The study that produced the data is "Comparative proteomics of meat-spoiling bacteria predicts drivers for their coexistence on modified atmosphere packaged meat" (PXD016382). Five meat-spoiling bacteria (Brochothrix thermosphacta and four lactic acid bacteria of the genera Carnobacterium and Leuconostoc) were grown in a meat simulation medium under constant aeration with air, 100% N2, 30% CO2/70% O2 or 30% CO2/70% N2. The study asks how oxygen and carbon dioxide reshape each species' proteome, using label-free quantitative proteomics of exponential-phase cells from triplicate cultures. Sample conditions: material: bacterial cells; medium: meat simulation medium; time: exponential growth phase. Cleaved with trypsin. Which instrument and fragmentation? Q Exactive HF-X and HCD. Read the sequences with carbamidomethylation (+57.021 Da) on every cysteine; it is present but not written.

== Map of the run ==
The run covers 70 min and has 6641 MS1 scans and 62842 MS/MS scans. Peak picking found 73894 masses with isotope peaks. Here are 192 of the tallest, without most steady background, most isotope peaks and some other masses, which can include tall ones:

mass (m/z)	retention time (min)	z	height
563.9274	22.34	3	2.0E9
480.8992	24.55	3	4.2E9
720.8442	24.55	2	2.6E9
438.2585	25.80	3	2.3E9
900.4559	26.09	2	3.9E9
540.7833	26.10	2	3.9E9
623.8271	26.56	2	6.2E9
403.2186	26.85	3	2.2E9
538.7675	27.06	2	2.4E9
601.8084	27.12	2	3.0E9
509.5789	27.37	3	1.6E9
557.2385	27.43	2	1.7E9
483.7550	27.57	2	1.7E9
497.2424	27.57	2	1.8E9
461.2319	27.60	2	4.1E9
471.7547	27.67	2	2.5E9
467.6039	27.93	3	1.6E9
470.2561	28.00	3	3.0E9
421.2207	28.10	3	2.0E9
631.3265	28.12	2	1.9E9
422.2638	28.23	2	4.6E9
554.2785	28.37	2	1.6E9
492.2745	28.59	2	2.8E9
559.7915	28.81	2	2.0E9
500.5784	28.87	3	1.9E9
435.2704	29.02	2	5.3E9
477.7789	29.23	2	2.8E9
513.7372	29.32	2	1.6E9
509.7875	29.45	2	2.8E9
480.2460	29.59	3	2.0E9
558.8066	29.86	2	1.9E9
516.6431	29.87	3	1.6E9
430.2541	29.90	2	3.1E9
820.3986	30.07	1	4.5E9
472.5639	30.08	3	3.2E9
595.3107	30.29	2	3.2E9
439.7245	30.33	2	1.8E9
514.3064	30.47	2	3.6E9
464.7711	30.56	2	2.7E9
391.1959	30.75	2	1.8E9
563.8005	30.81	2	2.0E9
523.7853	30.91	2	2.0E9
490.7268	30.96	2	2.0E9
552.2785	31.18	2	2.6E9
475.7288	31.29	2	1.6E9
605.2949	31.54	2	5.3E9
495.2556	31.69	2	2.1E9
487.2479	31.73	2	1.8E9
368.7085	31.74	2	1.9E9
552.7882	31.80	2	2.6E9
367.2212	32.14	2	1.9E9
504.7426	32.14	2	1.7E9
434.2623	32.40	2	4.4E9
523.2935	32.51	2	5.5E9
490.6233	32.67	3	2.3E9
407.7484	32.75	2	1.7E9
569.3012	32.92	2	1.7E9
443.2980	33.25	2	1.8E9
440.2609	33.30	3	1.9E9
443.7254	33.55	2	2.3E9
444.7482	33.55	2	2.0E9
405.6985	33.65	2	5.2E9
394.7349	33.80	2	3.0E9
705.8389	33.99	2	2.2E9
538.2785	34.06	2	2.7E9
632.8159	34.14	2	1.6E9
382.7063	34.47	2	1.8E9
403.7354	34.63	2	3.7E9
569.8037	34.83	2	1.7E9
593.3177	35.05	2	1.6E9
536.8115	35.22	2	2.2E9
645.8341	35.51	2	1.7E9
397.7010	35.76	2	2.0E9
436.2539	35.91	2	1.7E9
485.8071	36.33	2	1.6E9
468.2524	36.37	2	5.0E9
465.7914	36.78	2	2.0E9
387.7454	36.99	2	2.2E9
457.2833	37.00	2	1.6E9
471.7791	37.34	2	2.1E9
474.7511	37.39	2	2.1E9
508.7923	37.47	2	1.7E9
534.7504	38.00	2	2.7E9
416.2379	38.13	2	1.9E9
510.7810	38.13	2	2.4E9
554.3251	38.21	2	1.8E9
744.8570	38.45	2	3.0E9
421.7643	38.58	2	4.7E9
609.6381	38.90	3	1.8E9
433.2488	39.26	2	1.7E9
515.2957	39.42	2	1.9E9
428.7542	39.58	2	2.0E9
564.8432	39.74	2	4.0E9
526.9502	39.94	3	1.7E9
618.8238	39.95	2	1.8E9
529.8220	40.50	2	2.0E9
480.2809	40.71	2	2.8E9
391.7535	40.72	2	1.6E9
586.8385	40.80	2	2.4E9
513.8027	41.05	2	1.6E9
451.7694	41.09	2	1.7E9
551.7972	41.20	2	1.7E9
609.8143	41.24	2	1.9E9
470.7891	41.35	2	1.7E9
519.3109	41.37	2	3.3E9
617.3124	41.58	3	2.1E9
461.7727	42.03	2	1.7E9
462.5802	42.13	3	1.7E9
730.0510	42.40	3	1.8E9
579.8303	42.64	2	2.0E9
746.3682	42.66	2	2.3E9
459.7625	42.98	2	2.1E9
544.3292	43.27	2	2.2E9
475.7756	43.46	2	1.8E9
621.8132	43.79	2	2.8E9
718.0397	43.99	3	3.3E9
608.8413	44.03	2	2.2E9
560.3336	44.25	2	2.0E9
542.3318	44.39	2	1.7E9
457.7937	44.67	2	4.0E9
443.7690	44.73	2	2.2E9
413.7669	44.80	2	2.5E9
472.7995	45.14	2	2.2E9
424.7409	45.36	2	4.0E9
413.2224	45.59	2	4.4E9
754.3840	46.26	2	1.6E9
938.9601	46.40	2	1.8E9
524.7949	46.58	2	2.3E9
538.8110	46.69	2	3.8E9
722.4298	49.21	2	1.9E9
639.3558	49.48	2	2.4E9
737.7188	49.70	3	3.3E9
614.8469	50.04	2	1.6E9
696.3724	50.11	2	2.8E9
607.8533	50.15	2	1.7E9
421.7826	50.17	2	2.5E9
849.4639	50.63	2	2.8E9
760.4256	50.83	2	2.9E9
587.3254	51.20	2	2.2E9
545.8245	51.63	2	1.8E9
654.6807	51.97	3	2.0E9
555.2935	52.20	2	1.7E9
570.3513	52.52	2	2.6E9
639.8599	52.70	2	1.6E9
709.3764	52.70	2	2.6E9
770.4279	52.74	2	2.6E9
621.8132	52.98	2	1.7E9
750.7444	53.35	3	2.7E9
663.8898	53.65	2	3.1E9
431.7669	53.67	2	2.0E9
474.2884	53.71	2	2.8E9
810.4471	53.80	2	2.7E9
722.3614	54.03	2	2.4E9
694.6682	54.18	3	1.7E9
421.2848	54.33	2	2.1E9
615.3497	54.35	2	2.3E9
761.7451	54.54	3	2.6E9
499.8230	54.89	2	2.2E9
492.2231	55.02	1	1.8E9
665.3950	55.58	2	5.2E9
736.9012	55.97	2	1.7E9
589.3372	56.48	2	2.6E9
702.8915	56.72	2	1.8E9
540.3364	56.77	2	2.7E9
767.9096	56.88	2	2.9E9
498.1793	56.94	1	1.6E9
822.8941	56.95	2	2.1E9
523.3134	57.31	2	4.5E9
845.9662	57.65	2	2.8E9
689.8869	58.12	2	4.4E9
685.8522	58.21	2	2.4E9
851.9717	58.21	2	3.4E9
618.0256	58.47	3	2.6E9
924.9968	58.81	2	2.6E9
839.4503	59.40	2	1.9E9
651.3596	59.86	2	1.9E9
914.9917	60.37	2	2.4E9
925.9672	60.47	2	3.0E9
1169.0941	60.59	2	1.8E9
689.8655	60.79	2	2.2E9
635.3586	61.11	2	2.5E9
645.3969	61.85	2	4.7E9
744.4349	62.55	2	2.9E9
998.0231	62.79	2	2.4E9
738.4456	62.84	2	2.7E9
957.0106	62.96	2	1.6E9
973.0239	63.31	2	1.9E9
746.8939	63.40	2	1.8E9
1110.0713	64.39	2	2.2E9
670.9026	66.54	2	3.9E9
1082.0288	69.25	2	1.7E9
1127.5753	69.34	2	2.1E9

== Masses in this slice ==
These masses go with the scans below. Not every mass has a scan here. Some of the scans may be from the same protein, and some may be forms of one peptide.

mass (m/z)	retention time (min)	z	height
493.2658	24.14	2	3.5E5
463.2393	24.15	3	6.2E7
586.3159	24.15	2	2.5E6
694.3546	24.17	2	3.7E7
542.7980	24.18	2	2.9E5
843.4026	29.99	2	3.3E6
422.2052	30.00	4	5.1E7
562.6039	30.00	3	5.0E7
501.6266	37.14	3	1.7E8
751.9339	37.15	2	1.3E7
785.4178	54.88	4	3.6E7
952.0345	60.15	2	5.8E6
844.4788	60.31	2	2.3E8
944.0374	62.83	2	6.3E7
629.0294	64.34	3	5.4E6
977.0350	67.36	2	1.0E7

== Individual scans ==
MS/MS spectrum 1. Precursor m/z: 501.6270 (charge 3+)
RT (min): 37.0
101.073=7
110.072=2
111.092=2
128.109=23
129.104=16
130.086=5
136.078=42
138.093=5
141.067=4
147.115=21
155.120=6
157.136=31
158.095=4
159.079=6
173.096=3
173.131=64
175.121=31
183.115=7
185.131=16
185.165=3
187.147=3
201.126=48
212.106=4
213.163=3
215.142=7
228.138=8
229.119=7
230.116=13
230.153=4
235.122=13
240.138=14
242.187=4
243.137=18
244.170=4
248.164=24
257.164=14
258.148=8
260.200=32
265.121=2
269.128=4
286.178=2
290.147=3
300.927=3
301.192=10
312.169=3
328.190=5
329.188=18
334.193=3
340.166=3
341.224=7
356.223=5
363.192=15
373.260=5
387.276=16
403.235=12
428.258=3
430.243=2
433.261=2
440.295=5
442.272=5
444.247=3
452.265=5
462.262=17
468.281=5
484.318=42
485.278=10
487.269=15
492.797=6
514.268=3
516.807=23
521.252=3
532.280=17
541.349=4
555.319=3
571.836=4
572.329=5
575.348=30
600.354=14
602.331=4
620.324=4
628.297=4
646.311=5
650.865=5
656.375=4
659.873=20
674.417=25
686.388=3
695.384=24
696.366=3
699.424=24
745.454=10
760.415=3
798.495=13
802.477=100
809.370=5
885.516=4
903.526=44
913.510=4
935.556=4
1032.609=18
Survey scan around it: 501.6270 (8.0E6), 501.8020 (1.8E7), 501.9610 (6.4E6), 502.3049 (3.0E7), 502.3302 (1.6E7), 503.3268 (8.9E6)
Hits: {"LAGTQPHVVIGTPGR": "almost certain"}
Source protein: DEAD-box ATP-dependent RNA helicase CshB (cshB, A0AAW9K4T5)
Matched peaks: immonium Q = 101.073, immonium H = 110.072, a2 = 157.136, y1-NH3 = 158.095, y1 = 175.121, b2 = 185.131, internal-AGT-H2O = 212.106, internal-AGT = 230.116, y3-NH3 = 312.169, internal-PHV = 334.193, y4 = 430.243, internal-PHVV = 433.261, b9 2+ = 452.265, y9 2+ = 468.281, y5 = 487.269, y10 2+ = 516.807, y11-H2O 2+ = 571.836, y11-NH3 2+ = 572.329, y6 = 600.354, y13-H2O 2+ = 650.865, y13 2+ = 659.873, y14-H2O 2+ = 686.388, y7 = 699.424, y8 = 798.495, y9 = 935.556, y10 = 1032.609
Likely also present: VTGAVLVDTK (2+), giving y1 = 147.115, b2 = 201.126, y2 = 248.164, b3 = 258.148, b4 = 329.188, y3 = 363.192, b5 = 428.258, y4 = 462.262, y5 = 575.348, y6 = 674.417, y7 = 745.454, y8 = 802.477, y9 = 903.526

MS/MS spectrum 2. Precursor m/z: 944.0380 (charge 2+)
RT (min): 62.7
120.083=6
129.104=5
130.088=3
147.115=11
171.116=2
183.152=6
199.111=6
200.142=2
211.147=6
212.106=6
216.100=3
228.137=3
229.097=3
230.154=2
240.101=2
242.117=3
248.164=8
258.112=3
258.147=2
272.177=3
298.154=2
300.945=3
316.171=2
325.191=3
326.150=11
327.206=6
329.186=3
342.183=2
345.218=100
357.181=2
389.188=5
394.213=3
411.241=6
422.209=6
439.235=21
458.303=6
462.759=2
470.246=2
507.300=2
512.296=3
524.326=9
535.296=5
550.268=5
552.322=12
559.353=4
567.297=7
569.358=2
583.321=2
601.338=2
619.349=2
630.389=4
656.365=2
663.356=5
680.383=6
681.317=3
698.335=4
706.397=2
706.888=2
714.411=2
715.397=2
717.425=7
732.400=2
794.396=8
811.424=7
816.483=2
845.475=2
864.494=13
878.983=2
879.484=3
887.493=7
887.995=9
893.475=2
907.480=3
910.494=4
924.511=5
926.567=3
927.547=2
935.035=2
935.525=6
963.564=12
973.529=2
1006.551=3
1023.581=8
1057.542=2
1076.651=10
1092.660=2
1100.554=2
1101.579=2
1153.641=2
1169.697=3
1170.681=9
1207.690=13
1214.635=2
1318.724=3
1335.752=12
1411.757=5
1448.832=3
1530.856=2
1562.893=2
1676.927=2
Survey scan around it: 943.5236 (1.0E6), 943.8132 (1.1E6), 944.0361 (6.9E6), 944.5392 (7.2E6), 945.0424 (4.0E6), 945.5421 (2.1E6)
Hits: {"LPNNLQMLVFSATIPTK": "almost certain"}
Source protein: DEAD-box ATP-dependent RNA helicase CshB (cshB, A0AAW9K4T5)
Matched peaks: immonium F = 120.083, y1-H2O = 129.104, y1-NH3 = 130.088, y1 = 147.115, internal-PT-CO = 171.116, a2 = 183.152, internal-PT = 199.111, internal-NL-CO = 200.142, b2 = 211.147, internal-PN = 212.106, internal-NL = 228.137, internal-NN = 229.097, y2-H2O = 230.154, y2 = 248.164, b3 = 325.191, internal-PNN = 326.150, y3-H2O = 327.206, internal-NNL = 342.183, y3 = 345.218, a4 = 411.241, b4-NH3 = 422.209, b4 = 439.235, y4 = 458.303, internal-NNLQ = 470.246, a5 = 524.326, b5-NH3 = 535.296, b5 = 552.322, y5 = 559.353, internal-PNNLQ = 567.297, y6 = 630.389, b6-NH3 = 663.356, b6 = 680.383, internal-PNNLQM = 698.335, y7 = 717.425, b7-NH3 = 794.396, b7 = 811.424, y8 = 864.494, y16-NH3 2+ = 878.983, y16-NH3 2+ isotope = 879.484, y16 2+ = 887.493, y16 2+ isotope = 887.995, b8-NH3 = 907.480, b8 = 924.511, parent-H2O 2+ = 935.035, parent-NH3 2+ = 935.525, y9 = 963.564, b9-NH3 = 1006.551, b9 = 1023.581, y10 = 1076.651, y11 = 1207.690, y12-NH3 = 1318.724, y12 = 1335.752, b13-H2O = 1411.757, y13 = 1448.832, y14 = 1562.893, y15 = 1676.927

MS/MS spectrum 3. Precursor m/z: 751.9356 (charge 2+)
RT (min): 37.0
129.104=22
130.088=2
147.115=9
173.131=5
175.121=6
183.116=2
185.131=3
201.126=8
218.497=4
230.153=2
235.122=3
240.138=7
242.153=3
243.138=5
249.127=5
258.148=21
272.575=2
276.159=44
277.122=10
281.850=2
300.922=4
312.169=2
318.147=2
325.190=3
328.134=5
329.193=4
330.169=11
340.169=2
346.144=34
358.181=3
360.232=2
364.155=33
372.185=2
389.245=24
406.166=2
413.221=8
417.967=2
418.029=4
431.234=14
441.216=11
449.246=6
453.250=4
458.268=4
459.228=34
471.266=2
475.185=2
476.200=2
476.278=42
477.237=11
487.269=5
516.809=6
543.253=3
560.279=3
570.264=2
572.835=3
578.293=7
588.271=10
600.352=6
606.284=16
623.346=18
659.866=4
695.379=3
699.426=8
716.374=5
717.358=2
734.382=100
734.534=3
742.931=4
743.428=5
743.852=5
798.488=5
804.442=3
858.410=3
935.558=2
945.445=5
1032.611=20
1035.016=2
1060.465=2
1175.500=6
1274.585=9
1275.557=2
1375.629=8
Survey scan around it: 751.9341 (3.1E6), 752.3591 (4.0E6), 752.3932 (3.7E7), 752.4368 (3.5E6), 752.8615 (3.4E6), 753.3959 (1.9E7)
Same neutral mass as scan 1, at another charge and at about the same time. The peaks in common include that scan's y5, y6, y7, y8, y9, y10, y10 2+ and y13 2+.
Hits: {"LAGTQPHVVIGTPGR": "highly likely"}
Source protein: DEAD-box ATP-dependent RNA helicase CshB (cshB, A0AAW9K4T5)
Matched peaks: y1 = 175.121, b2 = 185.131, b3 = 242.153, y3-NH3 = 312.169, b4-H2O = 325.190, y3 = 329.193, y4-NH3 = 413.221, b5-H2O = 453.250, b5 = 471.266, y5 = 487.269, y10 2+ = 516.809, y6 = 600.352, y13 2+ = 659.866, y7 = 699.426, parent-H2O 2+ = 742.931, parent-NH3 2+ = 743.428, y8 = 798.488, b8 = 804.442, y9 = 935.558, y10 = 1032.611

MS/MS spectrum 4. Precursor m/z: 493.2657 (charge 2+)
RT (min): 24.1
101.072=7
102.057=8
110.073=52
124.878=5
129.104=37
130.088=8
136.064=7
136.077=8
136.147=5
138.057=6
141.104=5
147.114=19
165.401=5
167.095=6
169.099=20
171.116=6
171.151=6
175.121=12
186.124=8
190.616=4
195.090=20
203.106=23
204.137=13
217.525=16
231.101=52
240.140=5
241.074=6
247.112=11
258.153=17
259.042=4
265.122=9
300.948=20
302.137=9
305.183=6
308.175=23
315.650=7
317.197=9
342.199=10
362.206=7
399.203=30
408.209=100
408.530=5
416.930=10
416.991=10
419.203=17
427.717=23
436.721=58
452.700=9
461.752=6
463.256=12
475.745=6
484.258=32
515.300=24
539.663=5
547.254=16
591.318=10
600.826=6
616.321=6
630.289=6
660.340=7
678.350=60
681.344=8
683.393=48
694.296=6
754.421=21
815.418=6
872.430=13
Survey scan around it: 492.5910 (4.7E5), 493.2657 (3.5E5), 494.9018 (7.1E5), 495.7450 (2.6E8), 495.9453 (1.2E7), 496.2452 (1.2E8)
Hits: {"IGHSQTGTGK": "almost certain"}
Source protein: DEAD-box ATP-dependent RNA helicase CshB (cshB, A0AAW9K4T5)
Matched peaks: immonium Q = 101.072, immonium H = 110.073, y1-H2O = 129.104, y1-NH3 = 130.088, y1 = 147.114, internal-GH-CO = 167.095, b2 = 171.116, y2-H2O = 186.124, internal-GH = 195.090, y2 = 204.137, y3 = 305.183, b3 = 308.175, y4 = 362.206, y8-H2O 2+ = 399.203, y8 2+ = 408.209, y9-H2O 2+ = 427.717, y9 2+ = 436.721, y5 = 463.256, parent-H2O 2+ = 484.258, y6 = 591.318, y7-H2O = 660.340, y7 = 678.350, b7 = 681.344, y8 = 815.418, y9 = 872.430

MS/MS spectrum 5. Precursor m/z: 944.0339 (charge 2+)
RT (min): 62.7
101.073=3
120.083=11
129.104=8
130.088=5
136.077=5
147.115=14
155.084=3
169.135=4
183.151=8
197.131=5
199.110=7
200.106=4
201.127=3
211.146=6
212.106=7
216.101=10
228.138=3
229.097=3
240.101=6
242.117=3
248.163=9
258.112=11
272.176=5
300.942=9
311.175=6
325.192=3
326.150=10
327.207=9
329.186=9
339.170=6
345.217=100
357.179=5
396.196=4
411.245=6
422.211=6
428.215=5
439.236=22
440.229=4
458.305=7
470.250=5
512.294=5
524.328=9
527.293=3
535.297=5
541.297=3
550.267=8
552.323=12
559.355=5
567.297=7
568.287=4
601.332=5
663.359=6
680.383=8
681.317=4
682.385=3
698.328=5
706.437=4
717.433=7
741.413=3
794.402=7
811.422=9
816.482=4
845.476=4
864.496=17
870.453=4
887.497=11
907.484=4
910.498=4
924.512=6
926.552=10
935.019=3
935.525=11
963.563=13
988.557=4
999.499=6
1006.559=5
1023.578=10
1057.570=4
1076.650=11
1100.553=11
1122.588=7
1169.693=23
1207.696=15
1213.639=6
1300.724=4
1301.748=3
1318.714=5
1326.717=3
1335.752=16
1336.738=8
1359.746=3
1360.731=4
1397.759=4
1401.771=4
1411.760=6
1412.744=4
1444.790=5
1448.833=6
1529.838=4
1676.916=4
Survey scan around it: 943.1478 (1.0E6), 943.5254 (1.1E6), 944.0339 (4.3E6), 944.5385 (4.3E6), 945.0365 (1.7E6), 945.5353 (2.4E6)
Same precursor as scan 2 and at about the same time. Shared peaks include that scan's y8, y9, y10, y11, y12, y13, y15 and y16 2+.
Hits: {"LPNNLQMLVFSATIPTK": "almost certain"}
Source protein: DEAD-box ATP-dependent RNA helicase CshB (cshB, A0AAW9K4T5)
Matched peaks: immonium Q = 101.073, immonium F = 120.083, y1-H2O = 129.104, y1-NH3 = 130.088, y1 = 147.115, a2 = 183.151, internal-PT = 199.110, b2 = 211.146, internal-PN = 212.106, internal-NL = 228.138, internal-NN = 229.097, y2 = 248.163, b3 = 325.192, internal-PNN = 326.150, y3-H2O = 327.207, y3 = 345.217, b4-NH3 = 422.211, b4 = 439.236, y4 = 458.305, a5 = 524.328, b5-NH3 = 535.297, b5 = 552.323, y5 = 559.355, internal-PNNLQ = 567.297, b6-NH3 = 663.359, b6 = 680.383, y7 = 717.433, b7-NH3 = 794.402, b7 = 811.422, y8 = 864.496, y16 2+ = 887.497, b8-NH3 = 907.484, b8 = 924.512, parent-NH3 2+ = 935.525, y9 = 963.563, b9-NH3 = 1006.559, b9 = 1023.578, y10 = 1076.650, y11 = 1207.696, y12-NH3 = 1318.714, y12 = 1335.752, b13-H2O = 1411.760, b13-NH3 = 1412.744, y13 = 1448.833, y15 = 1676.916

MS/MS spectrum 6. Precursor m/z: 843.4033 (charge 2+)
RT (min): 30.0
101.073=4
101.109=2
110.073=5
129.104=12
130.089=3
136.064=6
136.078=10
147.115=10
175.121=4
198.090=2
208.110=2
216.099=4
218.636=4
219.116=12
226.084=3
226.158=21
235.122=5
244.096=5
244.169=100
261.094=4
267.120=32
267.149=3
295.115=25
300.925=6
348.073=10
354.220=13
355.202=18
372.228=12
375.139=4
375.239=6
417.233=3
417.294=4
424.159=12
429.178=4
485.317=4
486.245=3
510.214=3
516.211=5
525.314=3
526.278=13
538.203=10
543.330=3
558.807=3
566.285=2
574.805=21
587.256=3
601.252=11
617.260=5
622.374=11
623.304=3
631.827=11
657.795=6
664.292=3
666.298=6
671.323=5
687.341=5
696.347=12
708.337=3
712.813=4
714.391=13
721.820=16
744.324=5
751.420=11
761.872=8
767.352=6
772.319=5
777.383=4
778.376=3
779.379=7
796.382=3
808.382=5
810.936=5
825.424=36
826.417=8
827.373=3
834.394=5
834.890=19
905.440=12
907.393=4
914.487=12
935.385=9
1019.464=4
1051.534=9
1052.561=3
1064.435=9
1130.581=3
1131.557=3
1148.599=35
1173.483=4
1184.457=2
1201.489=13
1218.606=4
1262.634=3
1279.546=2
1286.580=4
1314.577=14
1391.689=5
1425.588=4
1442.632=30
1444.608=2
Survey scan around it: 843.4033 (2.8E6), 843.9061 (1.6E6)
Hits: {"YMENPHYEHIQPK": "almost certain"}
Source protein: DEAD-box ATP-dependent RNA helicase CshB (cshB, A0AAW9K4T5)
Matched peaks: immonium Q = 101.073, immonium K = 101.109, immonium H = 110.073, y1-H2O = 129.104, y1-NH3 = 130.089, immonium Y = 136.078, y1 = 147.115, internal-EN-CO = 216.099, internal-EN-H2O = 226.084, y2-H2O = 226.158, internal-PH = 235.122, internal-EN = 244.096, y2 = 244.169, internal-ME = 261.094, a2 = 267.120, b2 = 295.115, y3-H2O = 354.220, y3-NH3 = 355.202, y3 = 372.228, internal-MEN = 375.139, b3 = 424.159, y4 = 485.317, y8 2+ = 526.278, b4 = 538.203, y9-NH3 2+ = 566.285, y9 2+ = 574.805, b9 2+ = 601.252, y5 = 622.374, y10-NH3 2+ = 623.304, y10 2+ = 631.827, b10 2+ = 657.795, internal-PHYEH = 664.292, y11-H2O 2+ = 687.341, y11 2+ = 696.347, b11-H2O 2+ = 712.813, b11 2+ = 721.820, a6 = 744.324, y6 = 751.420, y12 2+ = 761.872, b6 = 772.319, internal-PHYEHI = 777.383, parent-H2O 2+ = 834.394, parent-NH3 2+ = 834.890, a7 = 907.393, y7 = 914.487, b7 = 935.385, y8 = 1051.534, b8 = 1064.435, y9-H2O = 1130.581, y9 = 1148.599, b9-NH3 = 1184.457, b9 = 1201.489, y10 = 1262.634, a10 = 1286.580, b10 = 1314.577, y11 = 1391.689, b11 = 1442.632

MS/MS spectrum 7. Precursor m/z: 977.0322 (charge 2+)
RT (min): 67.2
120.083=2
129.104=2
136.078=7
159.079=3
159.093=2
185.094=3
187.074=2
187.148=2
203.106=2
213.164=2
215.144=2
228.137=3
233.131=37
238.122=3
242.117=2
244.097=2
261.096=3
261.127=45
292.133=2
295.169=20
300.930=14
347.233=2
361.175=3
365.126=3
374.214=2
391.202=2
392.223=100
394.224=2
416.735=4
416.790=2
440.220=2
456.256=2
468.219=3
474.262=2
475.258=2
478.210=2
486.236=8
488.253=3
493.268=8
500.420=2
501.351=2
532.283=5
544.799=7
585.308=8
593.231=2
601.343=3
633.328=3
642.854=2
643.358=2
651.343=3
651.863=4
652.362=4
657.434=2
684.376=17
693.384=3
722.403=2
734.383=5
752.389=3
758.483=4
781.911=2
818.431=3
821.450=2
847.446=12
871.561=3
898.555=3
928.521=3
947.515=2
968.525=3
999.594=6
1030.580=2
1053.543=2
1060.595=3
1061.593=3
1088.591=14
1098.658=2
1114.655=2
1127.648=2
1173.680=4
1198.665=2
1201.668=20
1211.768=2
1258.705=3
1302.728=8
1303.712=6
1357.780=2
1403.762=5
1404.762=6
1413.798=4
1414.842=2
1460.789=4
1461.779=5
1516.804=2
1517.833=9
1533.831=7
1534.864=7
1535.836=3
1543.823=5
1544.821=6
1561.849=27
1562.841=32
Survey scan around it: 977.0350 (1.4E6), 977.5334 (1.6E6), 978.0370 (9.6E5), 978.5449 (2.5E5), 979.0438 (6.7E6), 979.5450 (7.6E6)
Hits: {"DRVDVVYQLLTTGTPYL": "almost certain"}
Source protein: DEAD-box ATP-dependent RNA helicase CshB (cshB, A0AAW9K4T5)
Matched peaks: immonium Y = 136.078, internal-TG = 159.079, internal-TT-H2O = 185.094, internal-LT-CO = 187.148, internal-TT = 203.106, internal-LT = 215.144, internal-PY-CO = 233.131, internal-PY = 261.127, internal-YQ = 292.133, y2 = 295.169, internal-TTGT = 361.175, y3-H2O = 374.214, internal-VYQ = 391.202, y3 = 392.223, b4-H2O = 468.219, y4-H2O = 475.258, b4 = 486.236, b8 2+ = 488.253, y4 = 493.268, y5-H2O = 532.283, b9 2+ = 544.799, b5 = 585.308, b10 2+ = 601.343, y6-H2O = 633.328, b11-H2O 2+ = 642.854, b11-NH3 2+ = 643.358, y6 = 651.343, b11 2+ = 651.863, b11 2+ isotope = 652.362, b6 = 684.376, b12-H2O 2+ = 693.384, y7-H2O = 734.383, y7 = 752.389, b15-NH3 2+ = 821.450, b7 = 847.446, parent-NH3 2+ = 968.525, a9 = 1060.595, a9 isotope = 1061.593, b9 = 1088.591, a10 = 1173.680, b10 = 1201.668, b11 = 1302.728, b12 = 1403.762, b12 isotope = 1404.762, b13 = 1460.789, b14-H2O = 1543.823, b14-NH3 = 1544.821, b14 = 1561.849, b14 isotope = 1562.841

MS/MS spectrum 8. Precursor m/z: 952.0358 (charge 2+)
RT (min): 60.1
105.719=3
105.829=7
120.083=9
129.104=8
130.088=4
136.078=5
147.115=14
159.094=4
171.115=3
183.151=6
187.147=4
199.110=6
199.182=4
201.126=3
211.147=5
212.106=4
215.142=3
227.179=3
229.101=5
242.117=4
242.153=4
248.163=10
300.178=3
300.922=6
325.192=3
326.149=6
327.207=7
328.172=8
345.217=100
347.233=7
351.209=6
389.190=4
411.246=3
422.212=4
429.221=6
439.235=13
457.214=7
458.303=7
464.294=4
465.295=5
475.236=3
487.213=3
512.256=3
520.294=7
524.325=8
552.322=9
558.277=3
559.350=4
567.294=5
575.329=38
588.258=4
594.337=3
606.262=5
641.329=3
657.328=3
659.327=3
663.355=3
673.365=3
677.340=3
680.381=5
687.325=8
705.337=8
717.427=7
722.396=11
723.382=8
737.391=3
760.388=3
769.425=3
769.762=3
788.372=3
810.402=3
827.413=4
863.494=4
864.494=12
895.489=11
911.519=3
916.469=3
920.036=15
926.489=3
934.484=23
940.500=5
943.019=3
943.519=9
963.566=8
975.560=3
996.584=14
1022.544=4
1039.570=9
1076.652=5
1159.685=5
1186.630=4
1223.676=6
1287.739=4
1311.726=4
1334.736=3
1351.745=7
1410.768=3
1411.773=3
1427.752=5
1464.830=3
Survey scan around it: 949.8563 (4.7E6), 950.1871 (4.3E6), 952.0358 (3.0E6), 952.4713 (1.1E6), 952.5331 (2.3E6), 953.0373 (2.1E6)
Compared with scan 2, the neutral mass is about 16.00 Da heavier. Recurring here: scan 2's y2, y3, y4, y5, y7, y8, y9 and y10. Moved by the same mass: that scan's b7 to 827.413, b8 to 940.500, b9 to 1039.570, y11 to 1223.676, y12 to 1351.745.
Hits: {"LPNNLQM[+15.9949]LVFSATIPTK": "almost certain"}
Source protein: DEAD-box ATP-dependent RNA helicase CshB (cshB, A0AAW9K4T5)
Matched peaks: immonium F = 120.083, y1-H2O = 129.104, y1-NH3 = 130.088, y1 = 147.115, internal-PT-CO = 171.115, a2 = 183.151, internal-TI-CO = 187.147, internal-PT = 199.110, b2 = 211.147, internal-PN = 212.106, internal-TI = 215.142, internal-LQ = 242.153, y2 = 248.163, b3 = 325.192, internal-PNN = 326.149, y3-H2O = 327.207, y3 = 345.217, internal-LQM[+15.9949] = 389.190, b4-NH3 = 422.212, b4 = 439.235, y4 = 458.303, a5 = 524.325, b5 = 552.322, y5 = 559.350, internal-PNNLQ = 567.294, b6-NH3 = 663.355, b6 = 680.381, y7 = 717.427, b7-NH3 = 810.402, b7 = 827.413, y16-CH4SO 2+ = 863.494, y8 = 864.494, y16 2+ = 895.489, parent-CH4SO 2+ = 920.036, b8 = 940.500, parent-H2O 2+ = 943.019, parent-NH3 2+ = 943.519, y9 = 963.566, b9-NH3 = 1022.544, b9 = 1039.570, y10 = 1076.652, y11-CH4SO = 1159.685, b10 = 1186.630, y11 = 1223.676, y12-CH4SO = 1287.739, y12-NH3 = 1334.736, y12 = 1351.745, b13-H2O = 1427.752, y13 = 1464.830

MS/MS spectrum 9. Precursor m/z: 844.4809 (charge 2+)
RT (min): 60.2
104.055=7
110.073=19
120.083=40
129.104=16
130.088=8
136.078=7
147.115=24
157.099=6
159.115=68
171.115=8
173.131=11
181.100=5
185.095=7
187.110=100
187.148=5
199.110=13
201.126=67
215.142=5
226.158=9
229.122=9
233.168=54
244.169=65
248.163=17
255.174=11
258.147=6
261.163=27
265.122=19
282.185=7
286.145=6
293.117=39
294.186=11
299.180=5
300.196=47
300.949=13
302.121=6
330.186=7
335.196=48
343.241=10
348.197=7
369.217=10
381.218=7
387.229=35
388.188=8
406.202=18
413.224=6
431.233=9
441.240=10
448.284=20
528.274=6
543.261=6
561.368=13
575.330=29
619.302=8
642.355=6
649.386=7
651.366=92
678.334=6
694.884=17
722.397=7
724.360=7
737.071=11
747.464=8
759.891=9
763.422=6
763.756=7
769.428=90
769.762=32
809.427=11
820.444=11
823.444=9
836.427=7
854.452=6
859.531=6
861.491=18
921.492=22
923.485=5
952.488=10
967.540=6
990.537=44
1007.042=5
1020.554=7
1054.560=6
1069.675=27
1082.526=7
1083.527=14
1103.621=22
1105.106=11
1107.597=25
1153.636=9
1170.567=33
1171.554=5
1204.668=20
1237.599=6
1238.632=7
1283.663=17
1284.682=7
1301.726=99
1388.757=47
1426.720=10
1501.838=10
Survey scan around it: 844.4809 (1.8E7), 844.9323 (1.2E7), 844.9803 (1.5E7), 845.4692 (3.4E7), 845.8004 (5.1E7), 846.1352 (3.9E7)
Hits: {"SVISPTIENWLISTK": "almost certain"}
Source protein: DEAD-box ATP-dependent RNA helicase CshB (cshB, A0AAW9K4T5)
Matched peaks: y1-H2O = 129.104, y1-NH3 = 130.088, y1 = 147.115, internal-SP-CO = 157.099, a2 = 159.115, internal-PT-CO = 171.115, internal-IS-CO = 173.131, internal-PT-H2O = 181.100, internal-SP = 185.095, b2 = 187.110, internal-TI-CO = 187.148, internal-PT = 199.110, internal-IS = 201.126, internal-TI = 215.142, y2 = 248.163, b3-H2O = 282.185, internal-SPT = 286.145, b3 = 300.196, y3 = 335.196, b4-H2O = 369.217, b4 = 387.229, internal-PTIE = 441.240, y4 = 448.284, internal-IENW = 543.261, y5 = 561.368, y11-H2O 2+ = 642.355, y11 2+ = 651.366, y12 2+ = 694.884, y7 = 861.491, y8 = 990.537, y9 = 1103.621, y10 = 1204.668, y11 = 1301.726, y12 = 1388.757, y13 = 1501.838
Likely also present: EYLLSMETFPMVTK (2+), giving b2 = 293.117, b3 = 406.202, y5 = 575.330, y6 = 722.397, y7 = 823.444, y8 = 952.488, y10 = 1170.567

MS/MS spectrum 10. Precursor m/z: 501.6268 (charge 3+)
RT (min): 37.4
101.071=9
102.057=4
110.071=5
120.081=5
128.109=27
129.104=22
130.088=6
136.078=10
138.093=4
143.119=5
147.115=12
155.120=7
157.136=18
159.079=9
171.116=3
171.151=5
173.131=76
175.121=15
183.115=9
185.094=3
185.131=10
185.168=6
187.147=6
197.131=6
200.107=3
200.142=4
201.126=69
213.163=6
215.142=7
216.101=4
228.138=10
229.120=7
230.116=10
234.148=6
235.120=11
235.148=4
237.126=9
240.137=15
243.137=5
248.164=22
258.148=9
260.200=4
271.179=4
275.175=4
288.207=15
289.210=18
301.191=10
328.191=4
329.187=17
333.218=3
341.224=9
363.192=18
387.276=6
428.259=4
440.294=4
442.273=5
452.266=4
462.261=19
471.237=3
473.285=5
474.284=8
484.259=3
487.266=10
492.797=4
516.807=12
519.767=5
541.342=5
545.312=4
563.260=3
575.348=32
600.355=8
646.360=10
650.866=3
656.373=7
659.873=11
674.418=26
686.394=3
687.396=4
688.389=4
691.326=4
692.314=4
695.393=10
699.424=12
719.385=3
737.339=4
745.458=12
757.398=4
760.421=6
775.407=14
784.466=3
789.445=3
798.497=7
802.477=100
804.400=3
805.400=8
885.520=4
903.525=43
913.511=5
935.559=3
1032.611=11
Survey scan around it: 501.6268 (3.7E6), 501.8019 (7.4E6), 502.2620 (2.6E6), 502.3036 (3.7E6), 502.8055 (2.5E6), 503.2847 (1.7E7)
Same precursor as scan 1 and at about the same time. The peaks in common include that scan's y5, y6, y7, y8, y9, y10, y10 2+ and y13 2+.
Hits: {"LAGTQPHVVIGTPGR": "highly likely"}
Source protein: DEAD-box ATP-dependent RNA helicase CshB (cshB, A0AAW9K4T5)
Matched peaks: immonium Q = 101.071, immonium H = 110.071, a2 = 157.136, y1 = 175.121, b2 = 185.131, b9 2+ = 452.266, y5 = 487.266, y10 2+ = 516.807, y6 = 600.355, y13-H2O 2+ = 650.866, b14-NH3 2+ = 656.373, y13 2+ = 659.873, y14-H2O 2+ = 686.394, y14 2+ = 695.393, y7 = 699.424, y8 = 798.497, b9 = 903.525, y9 = 935.559, y10 = 1032.611
Likely also present: VTGAVLVDTK (2+), giving y1 = 147.115, b2 = 201.126, y2 = 248.164, b3 = 258.148, b4 = 329.187, y3 = 363.192, b5 = 428.259, y4 = 462.261, b6 = 541.342, y5 = 575.348, y6 = 674.418, y7 = 745.458, y8 = 802.477

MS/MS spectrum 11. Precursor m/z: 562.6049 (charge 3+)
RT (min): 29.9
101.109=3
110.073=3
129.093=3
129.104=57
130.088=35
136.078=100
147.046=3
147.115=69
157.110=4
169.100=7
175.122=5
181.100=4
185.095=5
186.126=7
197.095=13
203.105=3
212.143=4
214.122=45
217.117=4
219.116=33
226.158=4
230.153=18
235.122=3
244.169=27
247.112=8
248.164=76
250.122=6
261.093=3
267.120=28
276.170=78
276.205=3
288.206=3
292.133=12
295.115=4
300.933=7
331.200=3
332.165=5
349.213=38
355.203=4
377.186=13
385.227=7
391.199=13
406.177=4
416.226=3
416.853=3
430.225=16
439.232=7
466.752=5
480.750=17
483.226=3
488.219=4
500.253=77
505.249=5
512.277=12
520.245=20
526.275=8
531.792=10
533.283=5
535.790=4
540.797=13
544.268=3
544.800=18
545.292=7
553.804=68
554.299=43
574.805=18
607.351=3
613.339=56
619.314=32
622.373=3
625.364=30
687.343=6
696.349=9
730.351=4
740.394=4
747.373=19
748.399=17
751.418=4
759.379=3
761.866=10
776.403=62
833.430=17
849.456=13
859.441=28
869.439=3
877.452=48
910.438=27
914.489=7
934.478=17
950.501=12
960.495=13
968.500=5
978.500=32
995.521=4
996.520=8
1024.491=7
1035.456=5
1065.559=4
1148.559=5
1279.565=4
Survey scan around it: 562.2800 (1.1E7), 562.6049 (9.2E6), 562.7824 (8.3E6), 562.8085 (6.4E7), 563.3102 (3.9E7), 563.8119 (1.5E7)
The same neutral mass as scan 6, at another charge and at about the same time. The peaks in common include scan 6's y2, y5, y6, y7, y8 2+, y9 2+, y11 2+ and y12 2+.
Hits: {"YMENPHYEHIQPK": "almost certain"}
Source protein: DEAD-box ATP-dependent RNA helicase CshB (cshB, A0AAW9K4T5)
Matched peaks: immonium K = 101.109, immonium H = 110.073, y1-H2O = 129.104, y1-NH3 = 130.088, immonium Y = 136.078, y1 = 147.115, y2-H2O = 226.158, y2 = 244.169, a2 = 267.120, b2 = 295.115, y3-NH3 = 355.203, y8 2+ = 526.275, y9 2+ = 574.805, y5 = 622.373, y11-H2O 2+ = 687.343, y11 2+ = 696.349, y6 = 751.418, y12 2+ = 761.866, y7 = 914.489
Likely also present: RVEDIYTTK (2+), giving y2 = 248.164, y3 = 349.213, b3 = 385.227, b4 = 500.253, y4 = 512.277, b5 = 613.339, y5 = 625.364, y6 = 740.394, b6 = 776.403, y7 = 869.439, b7 = 877.452, y8 = 968.500, b8 = 978.500

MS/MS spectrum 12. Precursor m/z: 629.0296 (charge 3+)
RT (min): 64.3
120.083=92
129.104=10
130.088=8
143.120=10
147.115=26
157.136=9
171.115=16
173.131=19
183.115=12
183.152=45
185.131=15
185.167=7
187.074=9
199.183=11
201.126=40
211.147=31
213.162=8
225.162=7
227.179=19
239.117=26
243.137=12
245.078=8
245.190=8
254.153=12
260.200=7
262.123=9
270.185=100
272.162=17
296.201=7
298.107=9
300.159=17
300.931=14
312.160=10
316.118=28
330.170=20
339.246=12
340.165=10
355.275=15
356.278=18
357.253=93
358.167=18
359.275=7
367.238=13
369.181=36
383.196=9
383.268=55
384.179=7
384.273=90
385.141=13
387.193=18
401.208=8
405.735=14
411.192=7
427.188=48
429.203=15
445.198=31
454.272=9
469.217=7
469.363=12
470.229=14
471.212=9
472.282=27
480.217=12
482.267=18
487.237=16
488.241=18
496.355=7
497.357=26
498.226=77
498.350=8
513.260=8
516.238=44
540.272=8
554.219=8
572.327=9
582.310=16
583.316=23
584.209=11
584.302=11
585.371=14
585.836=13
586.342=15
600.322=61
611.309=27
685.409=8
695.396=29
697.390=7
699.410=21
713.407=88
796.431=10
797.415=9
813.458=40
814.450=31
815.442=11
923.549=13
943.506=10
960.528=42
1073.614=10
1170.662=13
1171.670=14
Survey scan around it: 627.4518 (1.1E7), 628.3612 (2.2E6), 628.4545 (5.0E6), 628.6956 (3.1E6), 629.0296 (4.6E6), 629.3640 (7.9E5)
Hits: {"THTFLLPLFNNIDPLK with an M+2 precursor": "almost certain"}
Source protein: DEAD-box ATP-dependent RNA helicase CshB (cshB, A0AAW9K4T5)
Matched peaks: immonium F = 120.083, y1-H2O = 129.104, y1-NH3 = 130.088, y1 = 147.115, b2 = 239.117, y2 = 260.200, y3-H2O = 339.246, b3 = 340.165, y3 = 357.253, b7 2+ = 405.735, y4-H2O = 454.272, y4 = 472.282, b4 = 487.237, a5 = 572.327, b5-H2O = 582.310, b5-H2O isotope = 583.316, y5 = 585.371, y10 2+ = 585.836, y10 2+ isotope = 586.342, b5 = 600.322, a6 = 685.409, b6-H2O = 695.396, b12-H2O 2+ = 697.390, y6 = 699.410, b6 = 713.407, y7-NH3 = 796.431, y7 = 813.458, b8 = 923.549, y8-NH3 = 943.506, y8 = 960.528, y9 = 1073.614, y10 = 1170.662, y10 isotope = 1171.670

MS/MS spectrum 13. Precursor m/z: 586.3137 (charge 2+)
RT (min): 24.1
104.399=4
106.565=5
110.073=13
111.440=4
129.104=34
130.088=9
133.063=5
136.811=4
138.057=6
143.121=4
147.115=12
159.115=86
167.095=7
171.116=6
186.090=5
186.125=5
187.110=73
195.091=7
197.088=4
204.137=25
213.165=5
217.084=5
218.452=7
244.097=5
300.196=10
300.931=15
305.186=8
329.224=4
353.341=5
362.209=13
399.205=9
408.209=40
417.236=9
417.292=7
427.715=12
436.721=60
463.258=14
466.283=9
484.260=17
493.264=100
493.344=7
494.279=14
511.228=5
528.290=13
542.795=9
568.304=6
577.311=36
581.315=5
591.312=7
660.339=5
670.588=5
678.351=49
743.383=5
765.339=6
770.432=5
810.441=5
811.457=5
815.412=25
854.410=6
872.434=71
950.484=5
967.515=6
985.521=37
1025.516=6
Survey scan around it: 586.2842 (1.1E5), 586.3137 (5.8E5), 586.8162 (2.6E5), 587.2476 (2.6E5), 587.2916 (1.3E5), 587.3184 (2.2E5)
Against scan 4, the neutral mass is about 186.10 Da heavier. The peaks in common include that scan's y3, y4, y5, y7, y8, y8 2+, y9 and y9 2+. Shifted by that mass: scan 4's b3 to 494.279 (b5 here).
Hits: {"SVIGHSQTGTGK": "almost certain"}
Source protein: DEAD-box ATP-dependent RNA helicase CshB (cshB, A0AAW9K4T5)
Matched peaks: immonium H = 110.073, y1-H2O = 129.104, y1-NH3 = 130.088, internal-IG-CO = 143.121, y1 = 147.115, a2 = 159.115, internal-GH-CO = 167.095, internal-IG = 171.116, y2-H2O = 186.125, b2 = 187.110, internal-GH = 195.091, y2 = 204.137, internal-VI = 213.165, b3 = 300.196, y3 = 305.186, y4 = 362.209, y8-H2O 2+ = 399.205, y8 2+ = 408.209, y9-H2O 2+ = 427.715, y9 2+ = 436.721, y5 = 463.258, a5 = 466.283, y10-H2O 2+ = 484.260, y10 2+ = 493.264, b5 = 494.279, y11 2+ = 542.795, parent-H2O 2+ = 577.311, b6 = 581.315, y7-H2O = 660.339, y7 = 678.351, y8 = 815.412, y9 = 872.434, b10-H2O = 950.484, y10-H2O = 967.515, y10 = 985.521, b11 = 1025.516

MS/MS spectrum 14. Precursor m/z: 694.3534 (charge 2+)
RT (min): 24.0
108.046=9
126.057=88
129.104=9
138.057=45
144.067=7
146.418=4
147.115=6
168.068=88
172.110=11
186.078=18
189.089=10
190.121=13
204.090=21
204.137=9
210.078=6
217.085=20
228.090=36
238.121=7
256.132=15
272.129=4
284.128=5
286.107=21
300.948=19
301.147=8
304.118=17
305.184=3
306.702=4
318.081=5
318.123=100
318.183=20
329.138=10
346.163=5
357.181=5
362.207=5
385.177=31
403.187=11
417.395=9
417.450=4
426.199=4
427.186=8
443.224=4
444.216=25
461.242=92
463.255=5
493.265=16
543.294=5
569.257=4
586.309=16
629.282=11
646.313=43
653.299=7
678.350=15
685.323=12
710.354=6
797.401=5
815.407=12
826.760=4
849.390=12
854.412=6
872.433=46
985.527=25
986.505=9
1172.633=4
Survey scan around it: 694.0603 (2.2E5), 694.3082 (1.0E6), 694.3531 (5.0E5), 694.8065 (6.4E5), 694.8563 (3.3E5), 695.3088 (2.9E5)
Compared with scan 13, this peptide measures about 216.08 Da heavier. The two peak together, so the shorter may have broken off the longer in the ion source. Shared peaks include scan 13's y3, y4, y5, y7, y8, y9, y10 and y10 2+. Shifted by that mass: scan 13's b2 to 403.187 (b4 here), b5 to 710.354 (b7 here).
Hits: {"SESVIGHSQTGTGK": "almost certain"}
Source protein: DEAD-box ATP-dependent RNA helicase CshB (cshB, A0AAW9K4T5)
Matched peaks: y1-H2O = 129.104, y1 = 147.115, a2 = 189.089, y2 = 204.137, b2 = 217.085, b3-H2O = 286.107, b3 = 304.118, y3 = 305.184, y4 = 362.207, b4-H2O = 385.177, b4 = 403.187, y5 = 463.255, y10 2+ = 493.265, y12 2+ = 586.309, y7 = 678.350, b7 = 710.354, y8-H2O = 797.401, y8 = 815.407, y9-H2O = 854.412, y9 = 872.433, y10 = 985.527

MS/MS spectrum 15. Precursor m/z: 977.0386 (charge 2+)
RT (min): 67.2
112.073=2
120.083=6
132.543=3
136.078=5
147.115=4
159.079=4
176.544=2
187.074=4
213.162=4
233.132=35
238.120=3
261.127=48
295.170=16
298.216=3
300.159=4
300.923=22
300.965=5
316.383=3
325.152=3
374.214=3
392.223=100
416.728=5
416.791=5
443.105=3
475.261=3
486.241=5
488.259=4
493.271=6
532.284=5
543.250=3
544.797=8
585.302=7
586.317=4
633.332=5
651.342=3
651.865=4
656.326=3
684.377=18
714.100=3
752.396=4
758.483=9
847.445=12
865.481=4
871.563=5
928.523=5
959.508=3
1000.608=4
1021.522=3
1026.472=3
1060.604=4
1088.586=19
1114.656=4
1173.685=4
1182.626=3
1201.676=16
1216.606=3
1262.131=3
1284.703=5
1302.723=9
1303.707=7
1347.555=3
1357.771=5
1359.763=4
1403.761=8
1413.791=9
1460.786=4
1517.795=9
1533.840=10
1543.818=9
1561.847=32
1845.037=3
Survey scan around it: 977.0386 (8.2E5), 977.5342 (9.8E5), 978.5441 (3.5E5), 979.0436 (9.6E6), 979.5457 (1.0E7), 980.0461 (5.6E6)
The same precursor as scan 7 and at about the same time. Recurring here: that scan's b12, b13, b14, y2, y3, y4, y6 and y7.
Hits: {"DRVDVVYQLLTTGTPYL": "almost certain"}
Source protein: DEAD-box ATP-dependent RNA helicase CshB (cshB, A0AAW9K4T5)
Matched peaks: immonium Y = 136.078, internal-TG = 159.079, internal-PY-CO = 233.132, internal-PY = 261.127, y2 = 295.170, y3-H2O = 374.214, y3 = 392.223, y4-H2O = 475.261, b4 = 486.241, b8 2+ = 488.259, y4 = 493.271, y5-H2O = 532.284, b9 2+ = 544.797, b5 = 585.302, y6-H2O = 633.332, y6 = 651.342, b11 2+ = 651.865, b6 = 684.377, y7 = 752.396, b7 = 847.445, y8 = 865.481, b9 = 1088.586, a10 = 1173.685, b10 = 1201.676, b11-H2O = 1284.703, b11 = 1302.723, b12 = 1403.761, b13 = 1460.786, a14 = 1533.840, b14-H2O = 1543.818, b14 = 1561.847

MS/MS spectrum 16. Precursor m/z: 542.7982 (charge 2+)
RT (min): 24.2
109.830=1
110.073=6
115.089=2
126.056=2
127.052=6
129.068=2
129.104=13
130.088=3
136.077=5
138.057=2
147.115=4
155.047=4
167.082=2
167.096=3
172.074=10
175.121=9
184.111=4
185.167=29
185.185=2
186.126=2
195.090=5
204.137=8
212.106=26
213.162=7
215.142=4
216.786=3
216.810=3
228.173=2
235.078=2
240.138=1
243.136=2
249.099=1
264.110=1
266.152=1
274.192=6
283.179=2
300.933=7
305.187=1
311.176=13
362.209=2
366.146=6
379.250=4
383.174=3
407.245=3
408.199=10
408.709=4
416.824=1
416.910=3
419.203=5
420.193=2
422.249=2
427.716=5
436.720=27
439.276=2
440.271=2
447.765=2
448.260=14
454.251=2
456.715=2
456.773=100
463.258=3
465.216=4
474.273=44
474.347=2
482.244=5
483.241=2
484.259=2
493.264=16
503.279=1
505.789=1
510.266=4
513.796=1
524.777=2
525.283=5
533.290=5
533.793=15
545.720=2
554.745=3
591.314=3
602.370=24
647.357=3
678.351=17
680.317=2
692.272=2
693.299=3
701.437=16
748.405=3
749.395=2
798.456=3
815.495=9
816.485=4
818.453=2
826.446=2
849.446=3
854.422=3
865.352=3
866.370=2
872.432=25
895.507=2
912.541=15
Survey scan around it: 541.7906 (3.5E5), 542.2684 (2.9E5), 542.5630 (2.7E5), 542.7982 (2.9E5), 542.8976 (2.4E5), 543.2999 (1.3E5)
Relative to scan 13, the neutral mass is about 87.03 Da lighter. The two peak together, so the shorter may have broken off the longer in the ion source. Shared peaks include that scan's y2, y3, y4, y5, y7, y9, y9 2+ and y10 2+. Shifted by that mass: that scan's b3 to 213.162 (b2 here), b5 to 407.245 (b4 here).
Hits: {"VIGHSQTGTGK": "almost certain"}
Source protein: DEAD-box ATP-dependent RNA helicase CshB (cshB, A0AAW9K4T5)
Matched peaks: immonium H = 110.073, y1-H2O = 129.104, y1-NH3 = 130.088, y1 = 147.115, a2 = 185.167, y2-H2O = 186.126, y2 = 204.137, b2 = 213.162, y3 = 305.187, y4 = 362.209, a4 = 379.250, b4 = 407.245, y9-H2O 2+ = 427.716, y9 2+ = 436.720, y5 = 463.258, y10-H2O 2+ = 484.259, y10 2+ = 493.264, parent-H2O 2+ = 533.793, y6 = 591.314, y7 = 678.351, y9-H2O = 854.422, y9 = 872.432

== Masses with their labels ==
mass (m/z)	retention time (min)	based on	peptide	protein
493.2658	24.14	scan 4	IGHSQTGTGK	cshB
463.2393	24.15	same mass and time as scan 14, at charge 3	SESVIGHSQTGTGK	cshB
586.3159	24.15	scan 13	SVIGHSQTGTGK	cshB
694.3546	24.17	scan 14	SESVIGHSQTGTGK	cshB
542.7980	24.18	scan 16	VIGHSQTGTGK	cshB
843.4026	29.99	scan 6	YMENPHYEHIQPK	cshB
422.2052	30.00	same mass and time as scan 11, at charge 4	YMENPHYEHIQPK	cshB
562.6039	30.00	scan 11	YMENPHYEHIQPK	cshB
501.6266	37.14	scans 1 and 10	LAGTQPHVVIGTPGR	cshB
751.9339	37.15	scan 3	LAGTQPHVVIGTPGR	cshB
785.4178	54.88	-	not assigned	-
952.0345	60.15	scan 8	LPNNLQM[+15.9949]LVFSATIPTK	cshB
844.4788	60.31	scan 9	SVISPTIENWLISTK	cshB
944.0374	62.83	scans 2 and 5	LPNNLQMLVFSATIPTK	cshB
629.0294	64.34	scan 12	THTFLLPLFNNIDPLK with an M+2 precursor	cshB
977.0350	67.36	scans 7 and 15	DRVDVVYQLLTTGTPYL	cshB

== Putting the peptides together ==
- Scans 1, 2, 3, 4, 5, 6, 7, 8, 9, 10, 11, 12, 13, 14, 15 and 16: 10 peptides of DEAD-box ATP-dependent RNA helicase CshB (cshB, A0AAW9K4T5). These scans cover residues 40-69, 120-134, 176-192, 200-227 and 230-246 of its 449 residues.